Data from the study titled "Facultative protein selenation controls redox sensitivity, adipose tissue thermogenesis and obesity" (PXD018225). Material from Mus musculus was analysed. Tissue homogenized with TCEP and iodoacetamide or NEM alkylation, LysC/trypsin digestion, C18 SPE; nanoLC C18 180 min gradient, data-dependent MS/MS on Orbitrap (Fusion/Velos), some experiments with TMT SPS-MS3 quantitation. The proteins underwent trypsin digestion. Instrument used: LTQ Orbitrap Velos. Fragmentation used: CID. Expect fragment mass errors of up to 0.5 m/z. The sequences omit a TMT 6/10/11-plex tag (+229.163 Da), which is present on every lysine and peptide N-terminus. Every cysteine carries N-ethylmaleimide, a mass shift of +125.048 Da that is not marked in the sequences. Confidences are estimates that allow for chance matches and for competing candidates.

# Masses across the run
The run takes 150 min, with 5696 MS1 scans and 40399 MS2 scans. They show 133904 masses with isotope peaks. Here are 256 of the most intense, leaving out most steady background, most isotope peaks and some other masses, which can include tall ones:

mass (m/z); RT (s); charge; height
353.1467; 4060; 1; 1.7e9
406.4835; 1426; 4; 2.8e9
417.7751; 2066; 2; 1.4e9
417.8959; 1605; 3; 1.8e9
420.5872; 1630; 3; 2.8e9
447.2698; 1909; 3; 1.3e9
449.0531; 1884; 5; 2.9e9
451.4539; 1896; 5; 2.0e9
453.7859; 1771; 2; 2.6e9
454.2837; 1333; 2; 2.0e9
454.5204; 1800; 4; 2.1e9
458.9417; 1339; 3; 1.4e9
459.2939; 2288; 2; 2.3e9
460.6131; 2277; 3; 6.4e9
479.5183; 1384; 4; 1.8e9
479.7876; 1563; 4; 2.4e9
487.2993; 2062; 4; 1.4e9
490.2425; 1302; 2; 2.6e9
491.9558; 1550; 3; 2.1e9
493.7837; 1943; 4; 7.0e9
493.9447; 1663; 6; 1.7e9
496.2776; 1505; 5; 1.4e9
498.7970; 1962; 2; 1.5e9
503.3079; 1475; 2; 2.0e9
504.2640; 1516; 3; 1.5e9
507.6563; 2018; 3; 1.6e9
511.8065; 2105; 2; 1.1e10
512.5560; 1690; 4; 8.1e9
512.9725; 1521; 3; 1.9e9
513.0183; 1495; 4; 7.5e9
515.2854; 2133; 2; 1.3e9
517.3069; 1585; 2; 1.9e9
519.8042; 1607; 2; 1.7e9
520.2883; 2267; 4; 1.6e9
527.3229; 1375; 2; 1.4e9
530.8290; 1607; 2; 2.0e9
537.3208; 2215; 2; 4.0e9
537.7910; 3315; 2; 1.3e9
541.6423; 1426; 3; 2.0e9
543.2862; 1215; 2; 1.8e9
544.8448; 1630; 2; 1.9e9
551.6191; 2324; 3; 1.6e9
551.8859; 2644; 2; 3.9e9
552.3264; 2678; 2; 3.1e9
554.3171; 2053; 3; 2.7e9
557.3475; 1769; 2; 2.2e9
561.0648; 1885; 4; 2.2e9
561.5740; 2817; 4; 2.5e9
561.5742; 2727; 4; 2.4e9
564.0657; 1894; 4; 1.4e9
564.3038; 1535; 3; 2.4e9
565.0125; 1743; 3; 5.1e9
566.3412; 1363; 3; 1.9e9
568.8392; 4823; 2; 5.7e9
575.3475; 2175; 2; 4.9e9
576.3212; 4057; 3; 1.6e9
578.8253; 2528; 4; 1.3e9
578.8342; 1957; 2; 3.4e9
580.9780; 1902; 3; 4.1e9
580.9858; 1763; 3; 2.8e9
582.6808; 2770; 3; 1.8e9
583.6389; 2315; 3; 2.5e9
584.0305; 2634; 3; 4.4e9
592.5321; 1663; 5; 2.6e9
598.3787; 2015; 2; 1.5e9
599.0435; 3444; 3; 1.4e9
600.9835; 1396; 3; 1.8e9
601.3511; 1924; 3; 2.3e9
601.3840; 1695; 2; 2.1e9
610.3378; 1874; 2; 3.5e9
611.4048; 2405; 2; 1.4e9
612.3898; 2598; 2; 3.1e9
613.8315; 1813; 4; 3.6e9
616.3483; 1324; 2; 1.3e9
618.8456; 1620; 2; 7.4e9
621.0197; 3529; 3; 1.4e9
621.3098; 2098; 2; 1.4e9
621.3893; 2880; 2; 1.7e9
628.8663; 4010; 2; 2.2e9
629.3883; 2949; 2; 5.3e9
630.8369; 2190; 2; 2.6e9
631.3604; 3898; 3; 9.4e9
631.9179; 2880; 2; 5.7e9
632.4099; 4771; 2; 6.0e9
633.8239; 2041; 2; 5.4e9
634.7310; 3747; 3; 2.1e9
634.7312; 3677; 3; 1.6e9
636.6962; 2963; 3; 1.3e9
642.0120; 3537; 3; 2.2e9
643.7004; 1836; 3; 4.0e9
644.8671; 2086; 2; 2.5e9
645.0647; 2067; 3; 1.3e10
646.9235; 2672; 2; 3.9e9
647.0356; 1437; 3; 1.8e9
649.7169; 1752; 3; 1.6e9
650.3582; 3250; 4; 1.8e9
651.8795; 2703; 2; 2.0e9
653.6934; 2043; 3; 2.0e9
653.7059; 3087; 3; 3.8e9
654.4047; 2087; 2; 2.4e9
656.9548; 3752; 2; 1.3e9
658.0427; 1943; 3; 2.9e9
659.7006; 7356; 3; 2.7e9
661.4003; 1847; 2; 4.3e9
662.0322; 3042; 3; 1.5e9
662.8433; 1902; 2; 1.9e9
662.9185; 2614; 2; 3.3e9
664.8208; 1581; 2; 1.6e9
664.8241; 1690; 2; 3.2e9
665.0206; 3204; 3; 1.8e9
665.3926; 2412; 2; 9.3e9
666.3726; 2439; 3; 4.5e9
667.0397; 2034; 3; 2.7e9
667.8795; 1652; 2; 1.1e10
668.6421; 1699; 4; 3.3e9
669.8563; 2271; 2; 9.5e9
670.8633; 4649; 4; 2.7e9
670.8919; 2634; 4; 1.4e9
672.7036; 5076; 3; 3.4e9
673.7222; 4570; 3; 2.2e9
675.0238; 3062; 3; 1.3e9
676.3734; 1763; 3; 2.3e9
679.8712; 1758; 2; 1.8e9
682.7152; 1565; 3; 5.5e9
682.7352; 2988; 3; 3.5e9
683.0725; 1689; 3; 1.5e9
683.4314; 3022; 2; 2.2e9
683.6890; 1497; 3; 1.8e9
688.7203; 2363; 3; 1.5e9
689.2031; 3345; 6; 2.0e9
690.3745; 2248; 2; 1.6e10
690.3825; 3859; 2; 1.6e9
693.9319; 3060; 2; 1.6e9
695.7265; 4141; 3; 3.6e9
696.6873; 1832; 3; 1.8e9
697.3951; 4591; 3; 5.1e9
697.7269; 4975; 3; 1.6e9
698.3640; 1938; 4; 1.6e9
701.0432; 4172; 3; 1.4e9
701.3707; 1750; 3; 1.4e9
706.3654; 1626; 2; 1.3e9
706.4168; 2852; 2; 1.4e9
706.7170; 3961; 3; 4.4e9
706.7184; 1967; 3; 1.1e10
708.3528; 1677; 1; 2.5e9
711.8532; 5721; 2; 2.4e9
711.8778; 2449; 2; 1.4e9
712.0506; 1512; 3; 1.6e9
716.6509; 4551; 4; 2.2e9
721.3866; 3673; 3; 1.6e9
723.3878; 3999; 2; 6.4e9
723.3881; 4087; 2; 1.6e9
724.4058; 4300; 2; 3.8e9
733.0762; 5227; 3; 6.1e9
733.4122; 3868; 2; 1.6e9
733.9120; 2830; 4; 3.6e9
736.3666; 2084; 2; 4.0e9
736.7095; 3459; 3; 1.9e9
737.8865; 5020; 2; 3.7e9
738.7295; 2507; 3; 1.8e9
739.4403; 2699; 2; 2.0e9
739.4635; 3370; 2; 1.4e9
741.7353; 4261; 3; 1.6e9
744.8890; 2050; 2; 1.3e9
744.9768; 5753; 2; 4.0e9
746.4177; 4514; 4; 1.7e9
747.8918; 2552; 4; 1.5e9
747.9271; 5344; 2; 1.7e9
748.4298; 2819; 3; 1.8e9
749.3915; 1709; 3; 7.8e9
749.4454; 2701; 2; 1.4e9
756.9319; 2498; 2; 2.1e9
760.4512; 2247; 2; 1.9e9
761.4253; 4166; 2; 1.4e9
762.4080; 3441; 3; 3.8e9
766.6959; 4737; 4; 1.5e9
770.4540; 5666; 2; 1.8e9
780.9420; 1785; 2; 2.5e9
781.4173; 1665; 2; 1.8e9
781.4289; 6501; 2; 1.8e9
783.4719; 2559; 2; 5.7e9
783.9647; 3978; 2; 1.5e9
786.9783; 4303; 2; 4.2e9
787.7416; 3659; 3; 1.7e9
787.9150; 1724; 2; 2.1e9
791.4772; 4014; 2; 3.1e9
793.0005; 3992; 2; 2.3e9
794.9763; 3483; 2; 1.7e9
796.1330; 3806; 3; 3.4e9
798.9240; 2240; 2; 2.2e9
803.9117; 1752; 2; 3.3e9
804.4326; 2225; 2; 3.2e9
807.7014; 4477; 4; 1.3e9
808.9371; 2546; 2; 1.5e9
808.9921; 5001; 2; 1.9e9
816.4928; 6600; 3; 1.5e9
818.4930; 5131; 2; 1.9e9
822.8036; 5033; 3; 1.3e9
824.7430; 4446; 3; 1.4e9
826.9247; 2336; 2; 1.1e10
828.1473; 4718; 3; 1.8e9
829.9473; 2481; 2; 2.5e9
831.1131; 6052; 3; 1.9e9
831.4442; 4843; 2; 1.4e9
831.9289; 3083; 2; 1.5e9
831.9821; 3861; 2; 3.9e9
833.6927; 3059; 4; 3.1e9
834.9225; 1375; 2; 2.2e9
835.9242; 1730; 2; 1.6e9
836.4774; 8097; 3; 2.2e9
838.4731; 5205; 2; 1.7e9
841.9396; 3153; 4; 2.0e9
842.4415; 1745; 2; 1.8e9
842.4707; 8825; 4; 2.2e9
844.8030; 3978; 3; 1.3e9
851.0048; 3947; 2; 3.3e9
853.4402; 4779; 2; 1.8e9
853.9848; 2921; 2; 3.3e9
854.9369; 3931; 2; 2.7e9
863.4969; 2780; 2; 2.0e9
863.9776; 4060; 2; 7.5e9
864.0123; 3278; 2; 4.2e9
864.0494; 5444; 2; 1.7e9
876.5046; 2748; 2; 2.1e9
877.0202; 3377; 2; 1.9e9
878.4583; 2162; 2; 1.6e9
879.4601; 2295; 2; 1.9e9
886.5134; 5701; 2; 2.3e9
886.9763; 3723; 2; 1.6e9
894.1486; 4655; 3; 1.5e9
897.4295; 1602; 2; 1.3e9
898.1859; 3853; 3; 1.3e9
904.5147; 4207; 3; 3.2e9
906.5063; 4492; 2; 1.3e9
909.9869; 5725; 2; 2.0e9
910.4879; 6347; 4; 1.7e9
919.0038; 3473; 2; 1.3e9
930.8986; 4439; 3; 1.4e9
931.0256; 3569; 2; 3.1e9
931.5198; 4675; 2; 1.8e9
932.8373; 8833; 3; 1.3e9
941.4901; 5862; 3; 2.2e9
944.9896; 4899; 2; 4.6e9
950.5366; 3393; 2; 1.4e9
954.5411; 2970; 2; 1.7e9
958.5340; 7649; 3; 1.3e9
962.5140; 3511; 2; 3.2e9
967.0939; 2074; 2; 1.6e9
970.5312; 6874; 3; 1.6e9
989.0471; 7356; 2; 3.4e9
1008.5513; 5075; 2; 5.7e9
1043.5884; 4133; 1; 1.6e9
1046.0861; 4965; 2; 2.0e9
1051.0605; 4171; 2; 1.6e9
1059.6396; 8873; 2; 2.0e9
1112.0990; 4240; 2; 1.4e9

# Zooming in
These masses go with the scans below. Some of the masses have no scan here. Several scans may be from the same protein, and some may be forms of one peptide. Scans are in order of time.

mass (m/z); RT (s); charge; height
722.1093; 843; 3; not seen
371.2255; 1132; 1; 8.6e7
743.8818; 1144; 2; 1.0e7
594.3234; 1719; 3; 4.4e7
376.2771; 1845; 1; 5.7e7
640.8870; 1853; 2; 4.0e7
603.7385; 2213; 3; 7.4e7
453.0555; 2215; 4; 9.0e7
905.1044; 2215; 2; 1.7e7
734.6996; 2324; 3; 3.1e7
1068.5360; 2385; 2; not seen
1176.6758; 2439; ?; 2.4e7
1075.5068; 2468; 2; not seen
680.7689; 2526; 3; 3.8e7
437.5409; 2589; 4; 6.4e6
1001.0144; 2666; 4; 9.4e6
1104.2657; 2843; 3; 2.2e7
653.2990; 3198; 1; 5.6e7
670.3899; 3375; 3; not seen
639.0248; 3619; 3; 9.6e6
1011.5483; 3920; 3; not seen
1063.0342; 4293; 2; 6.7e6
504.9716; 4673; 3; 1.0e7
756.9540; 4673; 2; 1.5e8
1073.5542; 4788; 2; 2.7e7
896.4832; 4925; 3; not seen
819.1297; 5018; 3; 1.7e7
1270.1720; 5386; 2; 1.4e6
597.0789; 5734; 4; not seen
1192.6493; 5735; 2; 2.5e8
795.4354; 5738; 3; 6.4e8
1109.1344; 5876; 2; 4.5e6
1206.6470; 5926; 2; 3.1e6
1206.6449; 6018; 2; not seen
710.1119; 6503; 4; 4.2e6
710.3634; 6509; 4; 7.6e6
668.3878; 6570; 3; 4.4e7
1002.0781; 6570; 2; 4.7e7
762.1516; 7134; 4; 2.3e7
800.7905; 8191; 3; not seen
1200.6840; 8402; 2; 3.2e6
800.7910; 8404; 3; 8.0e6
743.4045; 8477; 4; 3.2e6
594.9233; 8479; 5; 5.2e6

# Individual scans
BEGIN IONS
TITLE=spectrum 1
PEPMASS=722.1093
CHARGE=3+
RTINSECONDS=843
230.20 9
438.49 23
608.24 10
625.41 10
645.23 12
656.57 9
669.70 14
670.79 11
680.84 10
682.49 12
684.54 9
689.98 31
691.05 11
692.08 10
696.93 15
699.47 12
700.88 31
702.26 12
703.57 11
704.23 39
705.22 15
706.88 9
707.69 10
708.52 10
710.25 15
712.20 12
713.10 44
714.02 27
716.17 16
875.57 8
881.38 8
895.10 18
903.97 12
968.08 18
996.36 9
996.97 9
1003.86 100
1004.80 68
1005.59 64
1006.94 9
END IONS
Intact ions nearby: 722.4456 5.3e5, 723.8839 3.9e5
Peptide call: KQAESASEAAKK - 0.99
Peak annotations: 438.49 (y4++), 625.41 (y8++), 645.23 (b8++), 689.98 (y9++), 875.57 (y4), 895.10 (b11++)

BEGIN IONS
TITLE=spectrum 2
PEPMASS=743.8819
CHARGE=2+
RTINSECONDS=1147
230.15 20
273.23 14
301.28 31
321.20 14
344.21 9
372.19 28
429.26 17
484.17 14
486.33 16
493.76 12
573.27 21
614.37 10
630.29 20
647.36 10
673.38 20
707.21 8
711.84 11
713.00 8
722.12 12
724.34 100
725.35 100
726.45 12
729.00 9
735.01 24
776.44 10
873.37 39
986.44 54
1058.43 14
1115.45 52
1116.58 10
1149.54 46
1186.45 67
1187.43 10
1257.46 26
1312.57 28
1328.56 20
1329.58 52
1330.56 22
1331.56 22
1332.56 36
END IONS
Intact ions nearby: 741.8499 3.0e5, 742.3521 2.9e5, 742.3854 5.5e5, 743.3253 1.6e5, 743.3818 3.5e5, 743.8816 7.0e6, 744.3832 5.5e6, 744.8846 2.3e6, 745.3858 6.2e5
Peptide call: AAGGSGDQLYYR - 0.99
Peak annotations: 273.23 (a1), 301.28 (b1), 321.20 (y2-NH3), 344.21 (a2), 372.19 (b2), 429.26 (b3), 484.17 (y3-NH3), 486.33 (b4), 573.27 (b5), 614.37 (y4), 630.29 (b6), 724.34 (y5-H2O), 735.01 (precursor-H2O++), 873.37 (b8), 986.44 (b9), 1058.43 (y9), 1115.45 (y10), 1116.58 (y10 iso1), 1149.54 (b10), 1186.45 (y11), 1187.43 (y11 iso1), 1312.57 (b11)

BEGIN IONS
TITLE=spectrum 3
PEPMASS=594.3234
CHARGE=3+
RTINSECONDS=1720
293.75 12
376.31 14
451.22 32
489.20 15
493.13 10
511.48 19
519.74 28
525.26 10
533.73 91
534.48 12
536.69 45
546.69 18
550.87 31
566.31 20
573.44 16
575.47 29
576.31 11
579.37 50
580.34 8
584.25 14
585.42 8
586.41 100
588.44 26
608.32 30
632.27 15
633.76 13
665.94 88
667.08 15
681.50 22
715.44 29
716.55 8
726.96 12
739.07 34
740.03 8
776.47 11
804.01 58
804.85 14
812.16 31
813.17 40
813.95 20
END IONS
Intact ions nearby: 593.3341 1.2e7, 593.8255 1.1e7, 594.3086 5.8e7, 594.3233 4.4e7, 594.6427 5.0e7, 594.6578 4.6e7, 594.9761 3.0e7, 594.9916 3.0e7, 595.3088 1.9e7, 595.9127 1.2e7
Peptide call: VGELKDDDFER - 0.95
Peak annotations: 451.22 (y3), 550.87 (b6++), 566.31 (y4), 588.44 (precursor-H2O+++), 608.32 (b7++), 633.76 (y8++), 665.94 (b8++), 681.50 (y5), 726.96 (y10++), 804.01 (b10++)

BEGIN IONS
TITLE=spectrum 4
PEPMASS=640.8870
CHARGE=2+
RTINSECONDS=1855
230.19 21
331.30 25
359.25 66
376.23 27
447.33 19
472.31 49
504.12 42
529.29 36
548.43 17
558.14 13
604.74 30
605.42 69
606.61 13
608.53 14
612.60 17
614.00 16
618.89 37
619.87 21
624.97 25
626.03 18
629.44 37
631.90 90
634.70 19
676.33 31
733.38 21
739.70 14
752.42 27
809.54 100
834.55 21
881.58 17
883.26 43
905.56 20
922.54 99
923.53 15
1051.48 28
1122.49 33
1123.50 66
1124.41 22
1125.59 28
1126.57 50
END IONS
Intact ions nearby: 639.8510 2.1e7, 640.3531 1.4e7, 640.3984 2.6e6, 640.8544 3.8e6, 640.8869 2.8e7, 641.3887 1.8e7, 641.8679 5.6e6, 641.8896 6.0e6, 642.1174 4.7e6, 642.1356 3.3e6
Peptide call: ELGFGTAK - 0.99
Peak annotations: 331.30 (a1), 359.25 (b1), 376.23 (y1), 447.33 (y2), 472.31 (b2), 529.29 (b3), 548.43 (y3), 605.42 (y4), 606.61 (y4 iso1), 631.90 (precursor-H2O++), 676.33 (b4), 733.38 (b5), 752.42 (y5), 809.54 (y6), 834.55 (b6), 905.56 (b7 or y7-NH3), 922.54 (y7), 923.53 (y7 iso1)

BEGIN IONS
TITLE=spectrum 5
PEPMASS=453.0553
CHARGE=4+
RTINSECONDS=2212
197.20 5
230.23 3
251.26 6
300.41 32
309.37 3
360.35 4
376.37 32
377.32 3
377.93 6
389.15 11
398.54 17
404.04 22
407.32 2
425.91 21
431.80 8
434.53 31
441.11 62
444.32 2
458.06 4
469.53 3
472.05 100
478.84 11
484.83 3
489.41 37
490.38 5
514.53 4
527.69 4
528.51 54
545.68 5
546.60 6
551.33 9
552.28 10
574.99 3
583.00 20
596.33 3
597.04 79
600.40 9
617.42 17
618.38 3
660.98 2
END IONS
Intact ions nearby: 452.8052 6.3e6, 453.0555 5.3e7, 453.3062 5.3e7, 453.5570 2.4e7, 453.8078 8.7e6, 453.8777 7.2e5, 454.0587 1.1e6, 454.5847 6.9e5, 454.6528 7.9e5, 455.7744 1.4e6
Peptide call: IKLELHQLK - 0.99
Peak annotations: 376.37 (y1), 377.32 (y1 iso1), 377.93 (y4++), 398.54 (b6+++ or b3-H2O++), 434.53 (y5++), 441.11 (b7+++), 472.05 (b4++), 478.84 (b8+++), 489.41 (y2), 490.38 (y2 iso1), 528.51 (b5++), 597.04 (b6++), 600.40 (y3-NH3), 617.42 (y3), 618.38 (y3 iso1), 660.98 (b7++)

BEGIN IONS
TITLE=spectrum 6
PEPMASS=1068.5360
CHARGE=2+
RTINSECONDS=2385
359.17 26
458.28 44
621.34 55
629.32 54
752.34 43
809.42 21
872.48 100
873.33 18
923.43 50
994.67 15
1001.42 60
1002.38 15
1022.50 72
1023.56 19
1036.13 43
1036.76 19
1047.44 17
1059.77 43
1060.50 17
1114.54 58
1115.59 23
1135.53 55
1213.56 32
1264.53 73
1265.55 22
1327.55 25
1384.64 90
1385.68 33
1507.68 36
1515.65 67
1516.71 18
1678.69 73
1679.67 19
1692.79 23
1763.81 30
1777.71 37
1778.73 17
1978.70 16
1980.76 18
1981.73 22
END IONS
Peptide call: EVYMGNVIQ[Deamidated]GGEGQAPTR - 0.99
Peak annotations: 359.17 (b1), 458.28 (b2), 621.34 (b3), 629.32 (y6), 752.34 (b4), 809.42 (b5), 872.48 (y9), 873.33 (y9 iso1), 923.43 (b6), 1001.42 (y10), 1002.38 (y10 iso1), 1022.50 (b7), 1023.56 (b7 iso1), 1059.77 (precursor-H2O++), 1060.50 (precursor-NH3++), 1114.54 (y11), 1115.59 (y11 iso1), 1135.53 (b8), 1213.56 (y12), 1264.53 (b9), 1265.55 (b9 iso1), 1327.55 (y13), 1384.64 (y14), 1385.68 (y14 iso1), 1507.68 (b12), 1515.65 (y15), 1516.71 (y15 iso1), 1678.69 (y16), 1679.67 (y16 iso1), 1692.79 (b14), 1763.81 (b15), 1777.71 (y17), 1778.73 (y17 iso1)

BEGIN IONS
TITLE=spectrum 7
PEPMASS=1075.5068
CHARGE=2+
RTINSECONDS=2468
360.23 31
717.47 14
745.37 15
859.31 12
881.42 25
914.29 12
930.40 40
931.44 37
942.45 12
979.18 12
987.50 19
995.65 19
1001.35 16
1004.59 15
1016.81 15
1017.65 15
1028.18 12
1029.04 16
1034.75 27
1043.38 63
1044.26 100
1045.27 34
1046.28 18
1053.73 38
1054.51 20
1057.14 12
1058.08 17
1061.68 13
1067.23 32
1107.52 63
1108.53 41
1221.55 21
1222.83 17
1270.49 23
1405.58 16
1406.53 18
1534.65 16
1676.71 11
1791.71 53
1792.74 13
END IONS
Peptide call: GCTEGQLPEATFSDGQR - 0.90
Peak annotations: 360.23 (y3), 717.47 (a4), 745.37 (b4), 881.42 (y8), 930.40 (b6), 1043.38 (b7), 1107.52 (y10), 1108.53 (y10 iso1), 1405.58 (y13), 1534.65 (y14)

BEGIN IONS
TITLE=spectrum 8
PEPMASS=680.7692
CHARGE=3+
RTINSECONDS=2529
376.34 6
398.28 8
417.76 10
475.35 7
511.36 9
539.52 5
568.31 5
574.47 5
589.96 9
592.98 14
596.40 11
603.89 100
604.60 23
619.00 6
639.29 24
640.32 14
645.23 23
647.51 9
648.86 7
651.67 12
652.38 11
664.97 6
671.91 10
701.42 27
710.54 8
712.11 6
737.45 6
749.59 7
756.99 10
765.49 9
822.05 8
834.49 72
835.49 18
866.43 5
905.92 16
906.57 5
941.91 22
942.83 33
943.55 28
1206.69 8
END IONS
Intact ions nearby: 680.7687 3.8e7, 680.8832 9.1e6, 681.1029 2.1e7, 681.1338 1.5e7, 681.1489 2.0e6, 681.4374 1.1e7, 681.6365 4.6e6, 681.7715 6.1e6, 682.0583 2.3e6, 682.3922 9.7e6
Peptide call: PAIQPLKPPTYK - 0.99
Peak annotations: 376.34 (y1), 398.28 (b2), 417.76 (y5++), 511.36 (b3), 596.40 (y6++), 603.89 (b7++), 639.29 (b4), 640.32 (y3), 652.38 (b8++), 701.42 (y8++ or b9++), 737.45 (y4), 765.49 (y9++), 822.05 (y10++), 834.49 (y5), 835.49 (y5 iso1), 1206.69 (b7)

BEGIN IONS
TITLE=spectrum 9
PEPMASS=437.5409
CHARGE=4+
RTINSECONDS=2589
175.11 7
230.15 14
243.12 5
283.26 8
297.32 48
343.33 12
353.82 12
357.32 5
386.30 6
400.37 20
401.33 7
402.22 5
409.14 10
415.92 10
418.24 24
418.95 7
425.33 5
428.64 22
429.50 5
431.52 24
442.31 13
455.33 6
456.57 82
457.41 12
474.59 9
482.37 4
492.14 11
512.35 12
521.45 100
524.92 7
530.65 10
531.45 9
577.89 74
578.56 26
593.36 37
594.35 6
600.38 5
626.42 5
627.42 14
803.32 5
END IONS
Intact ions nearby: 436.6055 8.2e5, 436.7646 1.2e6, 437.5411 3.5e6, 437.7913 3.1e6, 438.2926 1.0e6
Peptide call: LIHLEIKPAVR - 0.99
Peak annotations: 175.11 (y1), 297.32 (b3++), 343.33 (b1), 353.82 (b4++), 400.37 (y5++), 418.24 (b5++), 431.52 (y9+++), 442.31 (y4), 492.14 (b9+++), 512.35 (y7-H2O++), 521.45 (y7++), 577.89 (y8++), 593.36 (b3), 594.35 (b3 iso1)

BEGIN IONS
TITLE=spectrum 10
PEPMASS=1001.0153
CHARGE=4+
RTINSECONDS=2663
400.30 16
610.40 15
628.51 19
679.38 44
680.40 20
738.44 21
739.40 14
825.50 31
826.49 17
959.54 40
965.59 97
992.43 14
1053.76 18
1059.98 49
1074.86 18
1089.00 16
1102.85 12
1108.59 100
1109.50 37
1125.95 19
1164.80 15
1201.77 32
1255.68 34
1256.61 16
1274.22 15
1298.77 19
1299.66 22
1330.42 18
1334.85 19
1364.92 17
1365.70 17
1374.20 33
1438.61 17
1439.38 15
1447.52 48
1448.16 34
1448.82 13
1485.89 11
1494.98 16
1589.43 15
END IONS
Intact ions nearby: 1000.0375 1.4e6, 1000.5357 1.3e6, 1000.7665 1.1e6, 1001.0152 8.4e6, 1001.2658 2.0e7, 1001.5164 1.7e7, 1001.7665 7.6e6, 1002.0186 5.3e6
Peptide call: no reliable match

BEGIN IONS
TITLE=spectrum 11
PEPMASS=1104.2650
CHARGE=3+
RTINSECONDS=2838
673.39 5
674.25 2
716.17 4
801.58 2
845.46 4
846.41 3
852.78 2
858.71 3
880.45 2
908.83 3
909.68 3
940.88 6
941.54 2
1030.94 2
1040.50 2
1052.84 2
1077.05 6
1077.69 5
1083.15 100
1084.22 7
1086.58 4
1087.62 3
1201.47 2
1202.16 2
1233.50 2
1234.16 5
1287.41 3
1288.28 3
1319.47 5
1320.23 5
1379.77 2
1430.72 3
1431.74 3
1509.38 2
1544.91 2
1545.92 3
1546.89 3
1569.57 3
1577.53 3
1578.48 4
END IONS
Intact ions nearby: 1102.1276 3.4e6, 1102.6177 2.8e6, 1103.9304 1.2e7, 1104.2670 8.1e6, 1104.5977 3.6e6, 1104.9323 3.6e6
Peptide call: GAAEDGDKLDIGNTEM[Oxidation]KLEENK as its M+1 isotope - 0.25; another sequence or form - 0.75
Peak annotations: 673.39 (b5), 674.25 (b5 iso1), 716.17 (b10++), 845.46 (b7), 908.83 (b14++), 1233.50 (y15++), 1319.47 (y17++), 1430.72 (b10), 1431.74 (b10 iso1)

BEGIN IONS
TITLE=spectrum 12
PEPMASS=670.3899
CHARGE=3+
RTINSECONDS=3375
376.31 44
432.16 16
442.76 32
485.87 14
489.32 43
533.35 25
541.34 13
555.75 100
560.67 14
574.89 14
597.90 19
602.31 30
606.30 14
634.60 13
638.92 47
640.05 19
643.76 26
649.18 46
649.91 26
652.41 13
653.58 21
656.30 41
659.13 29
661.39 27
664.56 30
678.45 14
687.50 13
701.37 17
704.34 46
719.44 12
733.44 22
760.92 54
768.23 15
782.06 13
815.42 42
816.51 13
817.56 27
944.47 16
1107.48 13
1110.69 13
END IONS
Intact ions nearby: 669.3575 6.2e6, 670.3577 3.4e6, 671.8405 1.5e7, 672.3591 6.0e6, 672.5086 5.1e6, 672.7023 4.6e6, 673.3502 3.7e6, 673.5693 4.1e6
Peptide call: IVVHGQGCQMLLK - 0.99
Peak annotations: 376.31 (y1), 432.16 (b6++), 489.32 (y2), 541.34 (b3), 574.89 (b8++), 602.31 (y3), 638.92 (b9++), 664.56 (precursor-H2O+++), 678.45 (b4), 704.34 (b10++), 733.44 (y4), 760.92 (b11++), 817.56 (b12++)

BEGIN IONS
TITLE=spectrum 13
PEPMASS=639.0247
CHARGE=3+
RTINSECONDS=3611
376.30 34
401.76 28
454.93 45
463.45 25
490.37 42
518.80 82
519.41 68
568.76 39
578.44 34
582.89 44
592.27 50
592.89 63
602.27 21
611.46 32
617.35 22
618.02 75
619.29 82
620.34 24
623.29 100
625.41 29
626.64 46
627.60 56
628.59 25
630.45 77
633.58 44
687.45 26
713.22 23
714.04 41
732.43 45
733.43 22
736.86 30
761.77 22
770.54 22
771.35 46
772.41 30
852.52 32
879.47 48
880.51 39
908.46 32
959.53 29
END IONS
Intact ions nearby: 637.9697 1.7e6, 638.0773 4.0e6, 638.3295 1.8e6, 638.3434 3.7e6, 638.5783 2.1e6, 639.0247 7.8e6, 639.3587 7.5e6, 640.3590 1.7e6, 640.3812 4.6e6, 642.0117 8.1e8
Peptide call: SCLLHQFIENK - 0.99
Peak annotations: 376.30 (y1), 454.93 (b5++), 490.37 (y2), 518.80 (b6++), 592.27 (b7++), 602.27 (y3-NH3), 619.29 (y3), 620.34 (y3 iso1), 713.22 (b9++), 732.43 (y4), 733.43 (y4 iso1), 770.54 (b10++), 771.35 (b4), 772.41 (b4 iso1), 879.47 (y5), 908.46 (b5)

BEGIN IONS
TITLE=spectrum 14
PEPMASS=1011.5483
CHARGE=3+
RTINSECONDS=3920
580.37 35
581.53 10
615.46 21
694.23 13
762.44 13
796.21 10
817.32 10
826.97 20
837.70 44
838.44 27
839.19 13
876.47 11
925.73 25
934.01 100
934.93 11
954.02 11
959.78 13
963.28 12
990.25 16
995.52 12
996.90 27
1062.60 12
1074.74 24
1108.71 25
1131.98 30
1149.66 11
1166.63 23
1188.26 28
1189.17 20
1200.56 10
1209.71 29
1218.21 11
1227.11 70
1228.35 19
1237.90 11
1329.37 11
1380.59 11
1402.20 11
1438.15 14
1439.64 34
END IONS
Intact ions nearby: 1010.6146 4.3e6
Peptide call: AAQDSDLVKHEVDQELTDGFK - 0.99
Peak annotations: 580.37 (y3), 581.53 (y3 iso1), 615.46 (b4), 694.23 (b9++), 762.44 (b10++), 796.21 (y5), 817.32 (b6), 826.97 (b11++), 837.70 (b19+++), 876.47 (b12++), 934.01 (b13++), 1062.60 (b15++), 1108.71 (y15++), 1149.66 (y8-NH3), 1166.63 (y8), 1209.71 (y17++), 1218.21 (b18-H2O++), 1227.11 (b18++), 1329.37 (b20++), 1380.59 (y10)

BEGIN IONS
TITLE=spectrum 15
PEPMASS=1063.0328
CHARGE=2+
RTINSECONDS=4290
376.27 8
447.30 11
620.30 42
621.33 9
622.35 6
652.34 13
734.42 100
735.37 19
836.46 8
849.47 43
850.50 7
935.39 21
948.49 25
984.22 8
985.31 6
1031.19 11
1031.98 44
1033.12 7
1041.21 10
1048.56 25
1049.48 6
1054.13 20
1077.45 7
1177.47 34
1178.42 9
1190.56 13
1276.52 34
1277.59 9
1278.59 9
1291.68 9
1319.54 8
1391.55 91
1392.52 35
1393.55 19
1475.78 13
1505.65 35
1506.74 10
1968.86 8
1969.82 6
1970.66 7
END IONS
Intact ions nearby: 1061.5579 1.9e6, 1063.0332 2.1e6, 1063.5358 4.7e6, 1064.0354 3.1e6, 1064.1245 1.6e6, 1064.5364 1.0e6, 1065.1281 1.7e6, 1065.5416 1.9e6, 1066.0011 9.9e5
Peptide call: MSGDWELEVN[Deamidated]GTEAK - 0.99
Peak annotations: 376.27 (y1), 447.30 (y2), 620.30 (b4), 621.33 (b4 iso1), 734.42 (y5), 735.37 (y5 iso1), 849.47 (y6), 850.50 (y6 iso1), 935.39 (b6), 948.49 (y7), 1048.56 (b7), 1049.48 (b7 iso1), 1054.13 (precursor-H2O++), 1077.45 (y8), 1177.47 (b8), 1178.42 (b8 iso1), 1190.56 (y9), 1276.52 (b9), 1277.59 (b9 iso1), 1319.54 (y10), 1391.55 (b10), 1392.52 (b10 iso1), 1505.65 (y11), 1506.74 (y11 iso1)

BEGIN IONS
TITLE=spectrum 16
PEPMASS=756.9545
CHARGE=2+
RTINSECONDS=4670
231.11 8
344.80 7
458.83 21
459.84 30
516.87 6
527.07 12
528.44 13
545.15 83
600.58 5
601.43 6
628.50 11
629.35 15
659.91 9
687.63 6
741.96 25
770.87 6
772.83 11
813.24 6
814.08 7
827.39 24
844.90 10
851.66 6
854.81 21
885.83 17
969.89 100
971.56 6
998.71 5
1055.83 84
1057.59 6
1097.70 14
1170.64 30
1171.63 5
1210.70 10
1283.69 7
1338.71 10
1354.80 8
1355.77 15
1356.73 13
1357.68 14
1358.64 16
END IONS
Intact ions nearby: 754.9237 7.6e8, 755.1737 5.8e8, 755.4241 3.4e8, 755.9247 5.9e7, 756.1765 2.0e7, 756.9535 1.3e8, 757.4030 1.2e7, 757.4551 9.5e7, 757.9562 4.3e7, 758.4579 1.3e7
Peptide call: IDGLLIDQIQR - 0.99
Peak annotations: 528.44 (y9++), 600.58 (a4), 628.50 (b4), 772.83 (y6), 854.81 (b6), 885.83 (y7), 969.89 (b7), 998.71 (y8), 1055.83 (y9), 1097.70 (b8), 1170.64 (y10), 1171.63 (y10 iso1), 1210.70 (b9)

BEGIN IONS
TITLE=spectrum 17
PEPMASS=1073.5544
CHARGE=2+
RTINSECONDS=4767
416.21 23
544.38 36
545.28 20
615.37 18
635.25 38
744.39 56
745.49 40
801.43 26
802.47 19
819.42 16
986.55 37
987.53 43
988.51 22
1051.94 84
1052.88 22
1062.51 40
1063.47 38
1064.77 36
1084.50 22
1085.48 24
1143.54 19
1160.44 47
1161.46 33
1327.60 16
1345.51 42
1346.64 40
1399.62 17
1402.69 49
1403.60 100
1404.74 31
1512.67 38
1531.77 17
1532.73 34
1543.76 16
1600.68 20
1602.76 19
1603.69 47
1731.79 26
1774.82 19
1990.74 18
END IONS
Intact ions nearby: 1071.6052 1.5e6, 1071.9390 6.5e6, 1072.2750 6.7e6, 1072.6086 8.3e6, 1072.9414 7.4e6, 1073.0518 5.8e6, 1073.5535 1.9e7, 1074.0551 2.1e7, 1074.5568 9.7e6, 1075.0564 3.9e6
Peptide call: WQAEGPGEGWAIYVTPR - 0.99
Peak annotations: 416.21 (b1), 544.38 (b2), 615.37 (b3), 635.25 (y5), 744.39 (b4), 801.43 (b5 or y7-H2O), 819.42 (y7), 1062.51 (y9), 1064.77 (precursor-H2O++), 1084.50 (b8), 1327.60 (b10), 1345.51 (y12), 1346.64 (y12 iso1), 1402.69 (y13), 1531.77 (y14), 1602.76 (y15)

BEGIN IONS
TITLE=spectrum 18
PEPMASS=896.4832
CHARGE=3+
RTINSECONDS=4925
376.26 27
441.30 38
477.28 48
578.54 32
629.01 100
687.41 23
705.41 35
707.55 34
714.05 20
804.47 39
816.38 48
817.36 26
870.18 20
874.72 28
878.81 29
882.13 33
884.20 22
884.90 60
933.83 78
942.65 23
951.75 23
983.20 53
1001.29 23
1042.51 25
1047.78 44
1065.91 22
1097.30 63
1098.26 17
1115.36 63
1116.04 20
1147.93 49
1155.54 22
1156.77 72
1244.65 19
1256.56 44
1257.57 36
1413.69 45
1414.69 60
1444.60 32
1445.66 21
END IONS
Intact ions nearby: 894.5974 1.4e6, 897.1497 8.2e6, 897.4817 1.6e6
Peptide call: no peptide assigned

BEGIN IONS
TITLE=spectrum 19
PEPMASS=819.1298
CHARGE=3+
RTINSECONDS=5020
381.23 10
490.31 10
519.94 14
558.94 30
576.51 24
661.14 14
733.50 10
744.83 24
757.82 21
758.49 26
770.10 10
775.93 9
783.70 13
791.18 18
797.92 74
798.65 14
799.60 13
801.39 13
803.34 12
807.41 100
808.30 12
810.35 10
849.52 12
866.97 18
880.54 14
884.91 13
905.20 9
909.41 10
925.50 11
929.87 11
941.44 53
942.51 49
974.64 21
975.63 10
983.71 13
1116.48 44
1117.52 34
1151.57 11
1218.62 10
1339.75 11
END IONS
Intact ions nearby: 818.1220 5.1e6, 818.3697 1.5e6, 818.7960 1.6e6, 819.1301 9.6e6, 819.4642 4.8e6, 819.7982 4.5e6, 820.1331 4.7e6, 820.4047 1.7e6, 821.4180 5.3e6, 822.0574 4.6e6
Peptide call: QATLGAGLPISTPCTTVNK - 0.90
Peak annotations: 490.31 (y2), 519.94 (b9++), 558.94 (y7++), 576.51 (b10++), 757.82 (y11++), 791.18 (y5), 810.35 (b7-H2O), 941.44 (b8), 974.64 (b17-H2O++), 983.71 (b17++), 1116.48 (y7), 1117.52 (y7 iso1), 1151.57 (b10), 1339.75 (b12)

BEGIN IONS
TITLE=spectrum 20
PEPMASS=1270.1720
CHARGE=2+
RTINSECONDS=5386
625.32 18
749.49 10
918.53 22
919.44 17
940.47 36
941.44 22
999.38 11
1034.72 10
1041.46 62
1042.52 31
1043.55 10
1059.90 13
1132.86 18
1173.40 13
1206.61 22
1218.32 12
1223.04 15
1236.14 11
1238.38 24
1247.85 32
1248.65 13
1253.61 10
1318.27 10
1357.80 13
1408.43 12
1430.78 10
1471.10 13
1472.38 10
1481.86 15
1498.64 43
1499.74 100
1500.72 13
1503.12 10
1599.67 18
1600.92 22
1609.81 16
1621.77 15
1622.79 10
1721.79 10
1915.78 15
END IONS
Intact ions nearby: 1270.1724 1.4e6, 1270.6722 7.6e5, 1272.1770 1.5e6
Peptide call: GPGLAWETPPTAVDVASGCK - 0.90
Peak annotations: 625.32 (b5), 918.53 (y6), 940.47 (b7), 941.44 (b7 iso1), 1041.46 (b8), 1042.52 (b8 iso1), 1498.64 (y12), 1599.67 (y13), 1621.77 (b14), 1622.79 (b14 iso1)

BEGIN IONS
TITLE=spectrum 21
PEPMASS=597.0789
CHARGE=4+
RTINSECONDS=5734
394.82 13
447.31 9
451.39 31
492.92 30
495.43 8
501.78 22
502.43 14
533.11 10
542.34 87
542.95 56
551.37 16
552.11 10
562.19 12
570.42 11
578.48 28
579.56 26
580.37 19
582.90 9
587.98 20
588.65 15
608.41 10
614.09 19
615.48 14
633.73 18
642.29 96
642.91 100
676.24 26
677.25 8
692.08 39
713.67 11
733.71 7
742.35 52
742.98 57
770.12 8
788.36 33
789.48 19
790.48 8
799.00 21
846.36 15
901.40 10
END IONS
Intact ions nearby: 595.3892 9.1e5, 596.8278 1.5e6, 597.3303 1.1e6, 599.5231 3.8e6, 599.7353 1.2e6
Peptide call: IMDQAITVGAPVIGLNDSGGAR as its M+1 isotope - 0.99
Peak annotations: 447.31 (y5), 451.39 (b6++), 562.19 (y6), 578.48 (y12++), 614.09 (y13++), 642.29 (y14++), 676.24 (y7), 677.25 (y7 iso1), 692.08 (y15++), 713.67 (b12++), 742.35 (y16++), 770.12 (b13++), 788.36 (b5), 846.36 (y9), 901.40 (b6)

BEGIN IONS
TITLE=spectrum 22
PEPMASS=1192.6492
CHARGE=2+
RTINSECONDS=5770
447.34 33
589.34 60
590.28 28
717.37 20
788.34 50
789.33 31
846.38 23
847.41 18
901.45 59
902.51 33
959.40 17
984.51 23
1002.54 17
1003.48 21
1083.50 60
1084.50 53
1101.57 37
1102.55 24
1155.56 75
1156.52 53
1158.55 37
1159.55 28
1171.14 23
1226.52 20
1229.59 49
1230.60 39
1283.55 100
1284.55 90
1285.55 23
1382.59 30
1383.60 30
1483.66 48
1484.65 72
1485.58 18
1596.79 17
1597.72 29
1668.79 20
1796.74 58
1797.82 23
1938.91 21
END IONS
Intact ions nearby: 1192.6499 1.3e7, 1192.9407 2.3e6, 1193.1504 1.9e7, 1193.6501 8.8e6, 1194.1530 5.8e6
Peptide call: IMDQAITVGAPVIGLNDSGGAR - 0.99
Peak annotations: 447.34 (y5), 589.34 (b3), 590.28 (b3 iso1), 717.37 (b4), 788.34 (b5), 789.33 (y8), 846.38 (y9), 901.45 (b6), 902.51 (b6 iso1), 959.40 (y10), 984.51 (b7-H2O), 1002.54 (b7), 1083.50 (b8-H2O), 1101.57 (b8), 1102.55 (b8 iso1), 1155.56 (y12), 1156.52 (y12 iso1), 1158.55 (b9), 1159.55 (b9 iso1), 1226.52 (y13), 1229.59 (b10), 1230.60 (b10 iso1), 1283.55 (y14), 1284.55 (y14 iso1), 1382.59 (y15), 1383.60 (y15 iso1), 1483.66 (y16), 1596.79 (y17)

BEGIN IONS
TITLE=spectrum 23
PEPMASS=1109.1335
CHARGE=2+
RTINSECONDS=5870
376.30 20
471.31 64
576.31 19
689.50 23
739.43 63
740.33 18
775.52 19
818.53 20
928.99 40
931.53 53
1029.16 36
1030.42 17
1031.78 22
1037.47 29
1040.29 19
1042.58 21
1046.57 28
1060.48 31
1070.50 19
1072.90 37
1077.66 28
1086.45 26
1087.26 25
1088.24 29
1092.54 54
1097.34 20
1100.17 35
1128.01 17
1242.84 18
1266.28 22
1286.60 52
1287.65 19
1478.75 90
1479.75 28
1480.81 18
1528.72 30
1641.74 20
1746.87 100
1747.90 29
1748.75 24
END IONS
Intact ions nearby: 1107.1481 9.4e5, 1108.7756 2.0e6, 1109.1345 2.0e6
Peptide call: IQPGNPSFTDLELSLK - 0.99
Peak annotations: 376.30 (y1), 471.31 (b2), 576.31 (y3), 689.50 (y4), 739.43 (b5), 740.33 (b5 iso1), 818.53 (y5), 928.99 (y15-H2O++), 931.53 (y6), 1042.58 (a8), 1046.57 (y7), 1070.50 (b8), 1100.17 (precursor-H2O++), 1286.60 (b10), 1287.65 (b10 iso1), 1478.75 (y11), 1479.75 (y11 iso1), 1528.72 (b12), 1641.74 (b13), 1746.87 (y14), 1747.90 (y14 iso1)

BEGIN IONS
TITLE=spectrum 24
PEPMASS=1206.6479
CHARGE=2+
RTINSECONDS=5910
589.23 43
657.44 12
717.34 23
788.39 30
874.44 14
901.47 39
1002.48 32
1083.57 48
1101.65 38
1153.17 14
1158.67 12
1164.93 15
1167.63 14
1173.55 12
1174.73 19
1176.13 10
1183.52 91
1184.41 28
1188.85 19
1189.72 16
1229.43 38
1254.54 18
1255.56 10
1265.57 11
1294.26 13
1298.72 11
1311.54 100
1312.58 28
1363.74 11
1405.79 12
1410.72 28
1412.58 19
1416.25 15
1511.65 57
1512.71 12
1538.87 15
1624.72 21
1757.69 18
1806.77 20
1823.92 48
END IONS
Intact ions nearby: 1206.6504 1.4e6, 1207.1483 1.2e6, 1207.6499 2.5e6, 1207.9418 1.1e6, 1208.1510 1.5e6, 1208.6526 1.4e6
Peptide call: IMDQAITVGAPVIGLNDS[Formyl]GGAR - 0.30; another sequence or form - 0.70
Peak annotations: 589.23 (b3), 717.34 (b4), 788.39 (b5), 874.44 (y9), 901.47 (b6), 1002.48 (b7), 1083.57 (b8-H2O), 1101.65 (b8), 1158.67 (b9), 1183.52 (y12), 1184.41 (y12 iso1), 1229.43 (b10), 1254.54 (y13), 1255.56 (y13 iso1), 1311.54 (y14), 1312.58 (y14 iso1), 1410.72 (y15), 1511.65 (y16), 1512.71 (y16 iso1), 1538.87 (b13), 1624.72 (y17), 1806.77 (y19-NH3), 1823.92 (y19)

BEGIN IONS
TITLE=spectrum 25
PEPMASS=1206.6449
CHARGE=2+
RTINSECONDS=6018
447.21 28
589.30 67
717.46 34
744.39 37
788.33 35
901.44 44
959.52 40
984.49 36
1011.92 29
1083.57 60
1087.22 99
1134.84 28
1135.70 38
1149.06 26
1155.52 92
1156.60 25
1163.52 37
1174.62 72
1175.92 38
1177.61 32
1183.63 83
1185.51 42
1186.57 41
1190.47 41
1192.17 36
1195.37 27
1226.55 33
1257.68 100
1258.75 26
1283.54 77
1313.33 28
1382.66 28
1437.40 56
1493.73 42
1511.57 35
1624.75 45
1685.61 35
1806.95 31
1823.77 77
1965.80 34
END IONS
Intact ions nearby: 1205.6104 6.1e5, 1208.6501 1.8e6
Peptide call: IMDQAIT[Formyl]VGAPVIGLNDSGGAR - 0.40; another sequence or form - 0.60
Peak annotations: 447.21 (y5), 589.30 (b3), 717.46 (b4), 788.33 (b5), 901.44 (b6), 959.52 (y10), 1155.52 (y12), 1156.60 (y12 iso1), 1226.55 (y13), 1257.68 (b10), 1258.75 (b10 iso1), 1283.54 (y14), 1382.66 (y15), 1511.57 (y16), 1624.75 (y17), 1823.77 (y19), 1965.80 (b17)

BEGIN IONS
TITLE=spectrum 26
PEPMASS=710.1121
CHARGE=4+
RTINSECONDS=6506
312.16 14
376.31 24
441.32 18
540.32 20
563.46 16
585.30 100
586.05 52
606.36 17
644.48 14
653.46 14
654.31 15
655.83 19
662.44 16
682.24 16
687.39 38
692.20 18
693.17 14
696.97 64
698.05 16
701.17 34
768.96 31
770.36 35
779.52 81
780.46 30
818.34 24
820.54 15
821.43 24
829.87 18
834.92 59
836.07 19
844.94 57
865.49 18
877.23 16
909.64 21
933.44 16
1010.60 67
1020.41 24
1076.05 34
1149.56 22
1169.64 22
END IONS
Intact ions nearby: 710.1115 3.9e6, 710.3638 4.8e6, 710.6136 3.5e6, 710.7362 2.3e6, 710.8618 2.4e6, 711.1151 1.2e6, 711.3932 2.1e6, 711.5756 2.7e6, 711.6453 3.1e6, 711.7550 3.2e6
Peptide call: ERISLLLDPGSFMESDMFVEHR - 0.99
Peak annotations: 312.16 (y2), 441.32 (y3), 540.32 (y4), 585.30 (b8++), 662.44 (b10++), 687.39 (y5), 696.97 (b11-H2O++), 779.52 (b12++), 818.34 (y6), 834.92 (y14++), 844.94 (b13++), 909.64 (b14++), 933.44 (y7), 1010.60 (b16++), 1020.41 (y8), 1076.05 (b17++), 1149.56 (y9), 1169.64 (b8)

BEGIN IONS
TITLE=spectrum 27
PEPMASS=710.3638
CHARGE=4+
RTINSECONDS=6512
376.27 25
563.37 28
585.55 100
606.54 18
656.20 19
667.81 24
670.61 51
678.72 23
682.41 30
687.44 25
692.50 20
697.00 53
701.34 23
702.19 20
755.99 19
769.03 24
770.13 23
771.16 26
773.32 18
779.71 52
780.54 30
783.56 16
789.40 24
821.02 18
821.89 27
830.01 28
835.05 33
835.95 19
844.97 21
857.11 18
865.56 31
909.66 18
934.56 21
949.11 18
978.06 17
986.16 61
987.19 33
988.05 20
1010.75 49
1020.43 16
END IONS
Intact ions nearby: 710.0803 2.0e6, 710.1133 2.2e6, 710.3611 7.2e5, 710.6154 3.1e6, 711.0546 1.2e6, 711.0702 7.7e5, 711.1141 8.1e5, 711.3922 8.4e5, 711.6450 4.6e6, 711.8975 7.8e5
Peptide call: ERISLLLDPGSFMESDMFVEHR as its M+1 isotope - 0.80; another sequence or form - 0.20
Peak annotations: 585.55 (b8++), 670.61 (y17+++), 687.44 (y5), 697.00 (b11-H2O++), 779.71 (b12++), 835.05 (y14++), 844.97 (b13++), 909.66 (b14++), 949.11 (y16++), 1010.75 (b16++), 1020.43 (y8)

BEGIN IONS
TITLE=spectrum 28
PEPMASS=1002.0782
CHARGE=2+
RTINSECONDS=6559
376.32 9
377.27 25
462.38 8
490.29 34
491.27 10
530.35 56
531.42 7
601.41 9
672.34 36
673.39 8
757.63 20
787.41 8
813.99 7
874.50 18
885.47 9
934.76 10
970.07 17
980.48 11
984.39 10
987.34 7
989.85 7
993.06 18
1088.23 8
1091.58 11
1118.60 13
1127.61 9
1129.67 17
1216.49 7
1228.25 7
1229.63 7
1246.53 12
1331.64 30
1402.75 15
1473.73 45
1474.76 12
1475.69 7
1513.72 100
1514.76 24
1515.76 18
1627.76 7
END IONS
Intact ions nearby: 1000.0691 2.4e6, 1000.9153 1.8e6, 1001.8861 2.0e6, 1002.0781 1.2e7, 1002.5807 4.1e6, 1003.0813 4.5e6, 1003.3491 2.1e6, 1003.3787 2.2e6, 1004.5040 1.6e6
Peptide call: FIPGLQMLSDAAPGK - 0.99
Peak annotations: 376.32 (y1), 377.27 (b1), 462.38 (a2), 490.29 (b2), 491.27 (b2 iso1), 530.35 (y3), 531.42 (y3 iso1), 601.41 (y4), 672.34 (y5), 673.39 (y5 iso1), 757.63 (y13++ or b5), 787.41 (y6), 813.99 (y14++), 874.50 (y7), 885.47 (b6), 993.06 (precursor-H2O++), 1118.60 (y9), 1129.67 (b8), 1216.49 (b9), 1229.63 (y10-NH3), 1246.53 (y10), 1331.64 (b10), 1402.75 (b11), 1473.73 (b12), 1474.76 (b12 iso1), 1513.72 (y13), 1514.76 (y13 iso1), 1627.76 (b14)

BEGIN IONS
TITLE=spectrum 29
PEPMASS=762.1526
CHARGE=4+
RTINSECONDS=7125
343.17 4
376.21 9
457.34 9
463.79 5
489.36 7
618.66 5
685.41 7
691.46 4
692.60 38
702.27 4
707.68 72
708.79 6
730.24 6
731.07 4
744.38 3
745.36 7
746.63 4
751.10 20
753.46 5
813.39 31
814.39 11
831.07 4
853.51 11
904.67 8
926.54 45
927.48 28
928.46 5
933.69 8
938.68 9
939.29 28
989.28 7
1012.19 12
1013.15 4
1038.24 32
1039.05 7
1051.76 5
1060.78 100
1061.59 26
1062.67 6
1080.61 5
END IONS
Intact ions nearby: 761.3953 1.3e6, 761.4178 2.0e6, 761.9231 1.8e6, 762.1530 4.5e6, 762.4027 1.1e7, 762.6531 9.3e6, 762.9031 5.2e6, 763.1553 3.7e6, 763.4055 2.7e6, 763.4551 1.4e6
Peptide call: none found

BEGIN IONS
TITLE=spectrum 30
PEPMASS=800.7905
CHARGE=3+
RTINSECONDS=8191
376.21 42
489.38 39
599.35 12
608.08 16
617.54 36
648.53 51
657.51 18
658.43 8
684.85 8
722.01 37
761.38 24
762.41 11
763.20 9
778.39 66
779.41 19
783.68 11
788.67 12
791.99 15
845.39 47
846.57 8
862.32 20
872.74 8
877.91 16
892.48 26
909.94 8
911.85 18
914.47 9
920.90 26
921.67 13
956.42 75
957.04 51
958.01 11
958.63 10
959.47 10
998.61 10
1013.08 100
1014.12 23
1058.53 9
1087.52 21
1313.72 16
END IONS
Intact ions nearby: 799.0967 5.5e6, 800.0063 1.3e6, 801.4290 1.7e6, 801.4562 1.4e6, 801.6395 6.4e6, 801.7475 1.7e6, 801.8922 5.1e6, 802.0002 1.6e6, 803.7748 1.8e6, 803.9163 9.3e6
Peptide call: ITVVQEVDTVEICGALK - 0.90
Peak annotations: 376.21 (y1), 489.38 (y2), 608.08 (b9++), 617.54 (y4), 648.53 (b10-H2O++), 657.51 (b10++), 722.01 (b11++), 778.39 (b12++), 845.39 (y5), 846.57 (y5 iso1), 892.48 (b13++), 911.85 (b14-H2O++), 956.42 (b15++), 958.63 (y6), 998.61 (b7), 1013.08 (b16++), 1087.52 (y7), 1313.72 (b10)

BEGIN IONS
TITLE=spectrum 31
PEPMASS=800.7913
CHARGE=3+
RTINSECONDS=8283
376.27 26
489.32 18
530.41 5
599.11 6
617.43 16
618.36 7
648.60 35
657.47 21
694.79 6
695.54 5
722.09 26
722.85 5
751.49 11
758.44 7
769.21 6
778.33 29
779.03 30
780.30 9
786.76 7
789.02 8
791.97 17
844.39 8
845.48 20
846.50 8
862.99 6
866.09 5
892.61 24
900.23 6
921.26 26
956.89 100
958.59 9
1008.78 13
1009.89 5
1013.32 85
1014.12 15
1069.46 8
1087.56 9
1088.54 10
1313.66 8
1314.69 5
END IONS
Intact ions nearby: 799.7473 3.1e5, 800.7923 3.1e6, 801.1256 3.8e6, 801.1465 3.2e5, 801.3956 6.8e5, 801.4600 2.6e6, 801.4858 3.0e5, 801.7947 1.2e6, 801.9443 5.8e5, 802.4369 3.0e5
The same precursor as scan 30, but 2 min later. Shared peaks include scan 30's b15++, b16++, y1, y2, y4, y5, y6 and y7.
Peptide call: ITVVQEVDTVEICGALK - 0.90
Peak annotations: 376.27 (y1), 489.32 (y2), 617.43 (y4), 618.36 (y4 iso1), 648.60 (b10-H2O++), 657.47 (b10++), 722.09 (b11++), 751.49 (y11++), 778.33 (b12++), 845.48 (y5), 846.50 (y5 iso1), 892.61 (b13++), 921.26 (b14++), 956.89 (b15++), 958.59 (y6), 1013.32 (b16++), 1087.56 (y7), 1313.66 (b10), 1314.69 (b10 iso1)

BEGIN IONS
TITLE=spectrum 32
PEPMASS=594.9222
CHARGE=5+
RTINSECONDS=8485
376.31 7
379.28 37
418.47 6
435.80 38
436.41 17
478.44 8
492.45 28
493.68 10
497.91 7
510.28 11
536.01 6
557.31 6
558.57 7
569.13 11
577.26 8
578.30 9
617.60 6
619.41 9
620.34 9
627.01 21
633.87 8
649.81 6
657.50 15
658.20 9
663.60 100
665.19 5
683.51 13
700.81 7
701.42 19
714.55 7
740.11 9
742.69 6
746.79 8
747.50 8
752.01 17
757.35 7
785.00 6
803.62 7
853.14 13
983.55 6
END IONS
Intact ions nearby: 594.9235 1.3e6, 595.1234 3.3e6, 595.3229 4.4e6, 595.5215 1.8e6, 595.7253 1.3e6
Peptide call: NFEHLIPDAPELIHDFLVNEK, carrying a sodium ion in place of a proton (+21.982 Da) at an undetermined site - 0.90
Peak annotations: 376.31 (y1), 379.28 (b4++), 435.80 (b5++), 492.45 (b6++), 558.57 (y7++), 569.13 (y12+++), 619.41 (y3), 627.01 (y8++), 633.87 (b9++), 663.60 (y15+++), 683.51 (y9++), 701.42 (y4-NH3 or y16+++), 740.11 (y10++), 746.79 (b11++), 752.01 (b17+++), 757.35 (b4), 803.62 (b12++), 853.14 (y12++), 983.55 (b6)

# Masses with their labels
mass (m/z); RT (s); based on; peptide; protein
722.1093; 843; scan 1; KQAESASEAAKK; Bcap31
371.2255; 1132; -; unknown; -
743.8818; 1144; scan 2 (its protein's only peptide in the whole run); AAGGSGDQLYYR; Adamts12 (rests on one peptide)
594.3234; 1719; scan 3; VGELKDDDFER; Map2k2
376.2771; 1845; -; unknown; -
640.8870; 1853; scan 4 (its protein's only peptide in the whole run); ELGFGTAK; Loxl2 (rests on one peptide)
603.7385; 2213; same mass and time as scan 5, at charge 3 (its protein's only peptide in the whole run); IKLELHQLK; Mcur1 (rests on one peptide)
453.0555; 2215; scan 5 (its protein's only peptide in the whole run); IKLELHQLK; Mcur1 (rests on one peptide)
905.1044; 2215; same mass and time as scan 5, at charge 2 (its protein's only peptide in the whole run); IKLELHQLK; Mcur1 (rests on one peptide)
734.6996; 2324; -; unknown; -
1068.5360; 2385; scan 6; EVYMGNVIQ[Deamidated]GGEGQAPTR; Acat1
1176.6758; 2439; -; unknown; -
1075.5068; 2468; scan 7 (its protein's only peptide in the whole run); GCTEGQLPEATFSDGQR; Wdr81 (rests on one peptide)
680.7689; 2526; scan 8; PAIQPLKPPTYK; Mrps22
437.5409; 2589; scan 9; LIHLEIKPAVR; Map2k2
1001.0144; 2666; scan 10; unknown; -
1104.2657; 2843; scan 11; GAAEDGDKLDIGNTEM[Oxidation]KLEENK as its M+1 isotope (only a guess); Bcap31, if the peptide is right
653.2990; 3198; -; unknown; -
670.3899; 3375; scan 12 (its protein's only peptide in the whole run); IVVHGQGCQMLLK; Dnase1l1 (rests on one peptide)
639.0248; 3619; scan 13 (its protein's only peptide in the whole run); SCLLHQFIENK; Rab4b (rests on one peptide)
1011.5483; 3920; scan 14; AAQDSDLVKHEVDQELTDGFK; Tor1aip1
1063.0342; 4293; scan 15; MSGDWELEVN[Deamidated]GTEAK; C1qbp
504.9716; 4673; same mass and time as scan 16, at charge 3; IDGLLIDQIQR; Mrps22
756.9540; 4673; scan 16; IDGLLIDQIQR; Mrps22
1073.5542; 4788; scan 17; WQAEGPGEGWAIYVTPR; Tor1aip1
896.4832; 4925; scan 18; unknown; -
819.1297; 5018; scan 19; QATLGAGLPISTPCTTVNK; Acat1
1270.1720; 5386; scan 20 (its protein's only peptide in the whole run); GPGLAWETPPTAVDVASGCK; Tacc1 (rests on one peptide)
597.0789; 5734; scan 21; IMDQAITVGAPVIGLNDSGGAR as its M+1 isotope; Pccb
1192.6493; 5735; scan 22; IMDQAITVGAPVIGLNDSGGAR; Pccb
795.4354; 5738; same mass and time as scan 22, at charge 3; IMDQAITVGAPVIGLNDSGGAR; Pccb
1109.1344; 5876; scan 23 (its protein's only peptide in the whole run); IQPGNPSFTDLELSLK; Ap1b1 (rests on one peptide)
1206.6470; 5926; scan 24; IMDQAITVGAPVIGLNDS[Formyl]GGAR (only a guess); Pccb, if the peptide is right
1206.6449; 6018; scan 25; IMDQAIT[Formyl]VGAPVIGLNDSGGAR (only a guess); Pccb, if the peptide is right
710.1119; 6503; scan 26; ERISLLLDPGSFMESDMFVEHR; Pccb
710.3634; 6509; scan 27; ERISLLLDPGSFMESDMFVEHR as its M+1 isotope (uncertain); Pccb, if the peptide is right
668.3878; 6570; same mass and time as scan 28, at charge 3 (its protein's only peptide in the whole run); FIPGLQMLSDAAPGK; Tfb1m (rests on one peptide)
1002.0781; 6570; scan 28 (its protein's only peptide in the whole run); FIPGLQMLSDAAPGK; Tfb1m (rests on one peptide)
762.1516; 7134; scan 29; unknown; -
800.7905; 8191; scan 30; ITVVQEVDTVEICGALK; Gpd1
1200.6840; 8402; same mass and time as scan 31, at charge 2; ITVVQEVDTVEICGALK; Gpd1
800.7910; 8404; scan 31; ITVVQEVDTVEICGALK; Gpd1
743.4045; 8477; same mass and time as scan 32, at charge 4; NFEHLIPDAPELIHDFLVNEK plus a sodium ion in place of a proton (+21.982 Da), site not determined; Copb1
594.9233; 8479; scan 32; NFEHLIPDAPELIHDFLVNEK with a sodium ion in place of a proton (+21.982 Da); the site is not settled; Copb1

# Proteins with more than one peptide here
- Scans 3 and 9: 2 peptides of Dual specificity mitogen-activated protein kinase kinase 2 (Map2k2, Q63932). These scans cover residues 64-74 and 102-112 of its 401 residues.
- Scans 6 and 19: 2 peptides of Acetyl-CoA acetyltransferase, mitochondrial (Acat1, Q8QZT1). These scans cover residues 85-121 of its 424 residues.
- Scans 8 and 16: 2 peptides of Small ribosomal subunit protein mS22 (Mrps22, Q9CXW2). These scans cover residues 92-103 and 280-290 of its 359 residues.
- Scans 14 and 17: 2 peptides of Torsin-1A-interacting protein 1 (Tor1aip1, Q921T2). These scans cover residues 6-22 and 462-482 of its 595 residues.
- Scans 21, 22 and 26: 2 peptides of Propionyl-CoA carboxylase beta chain, mitochondrial (Pccb, Q99MN9). These scans cover residues 70-91 and 146-167 of its 541 residues. Scans 24, 25 and 27 may belong here too.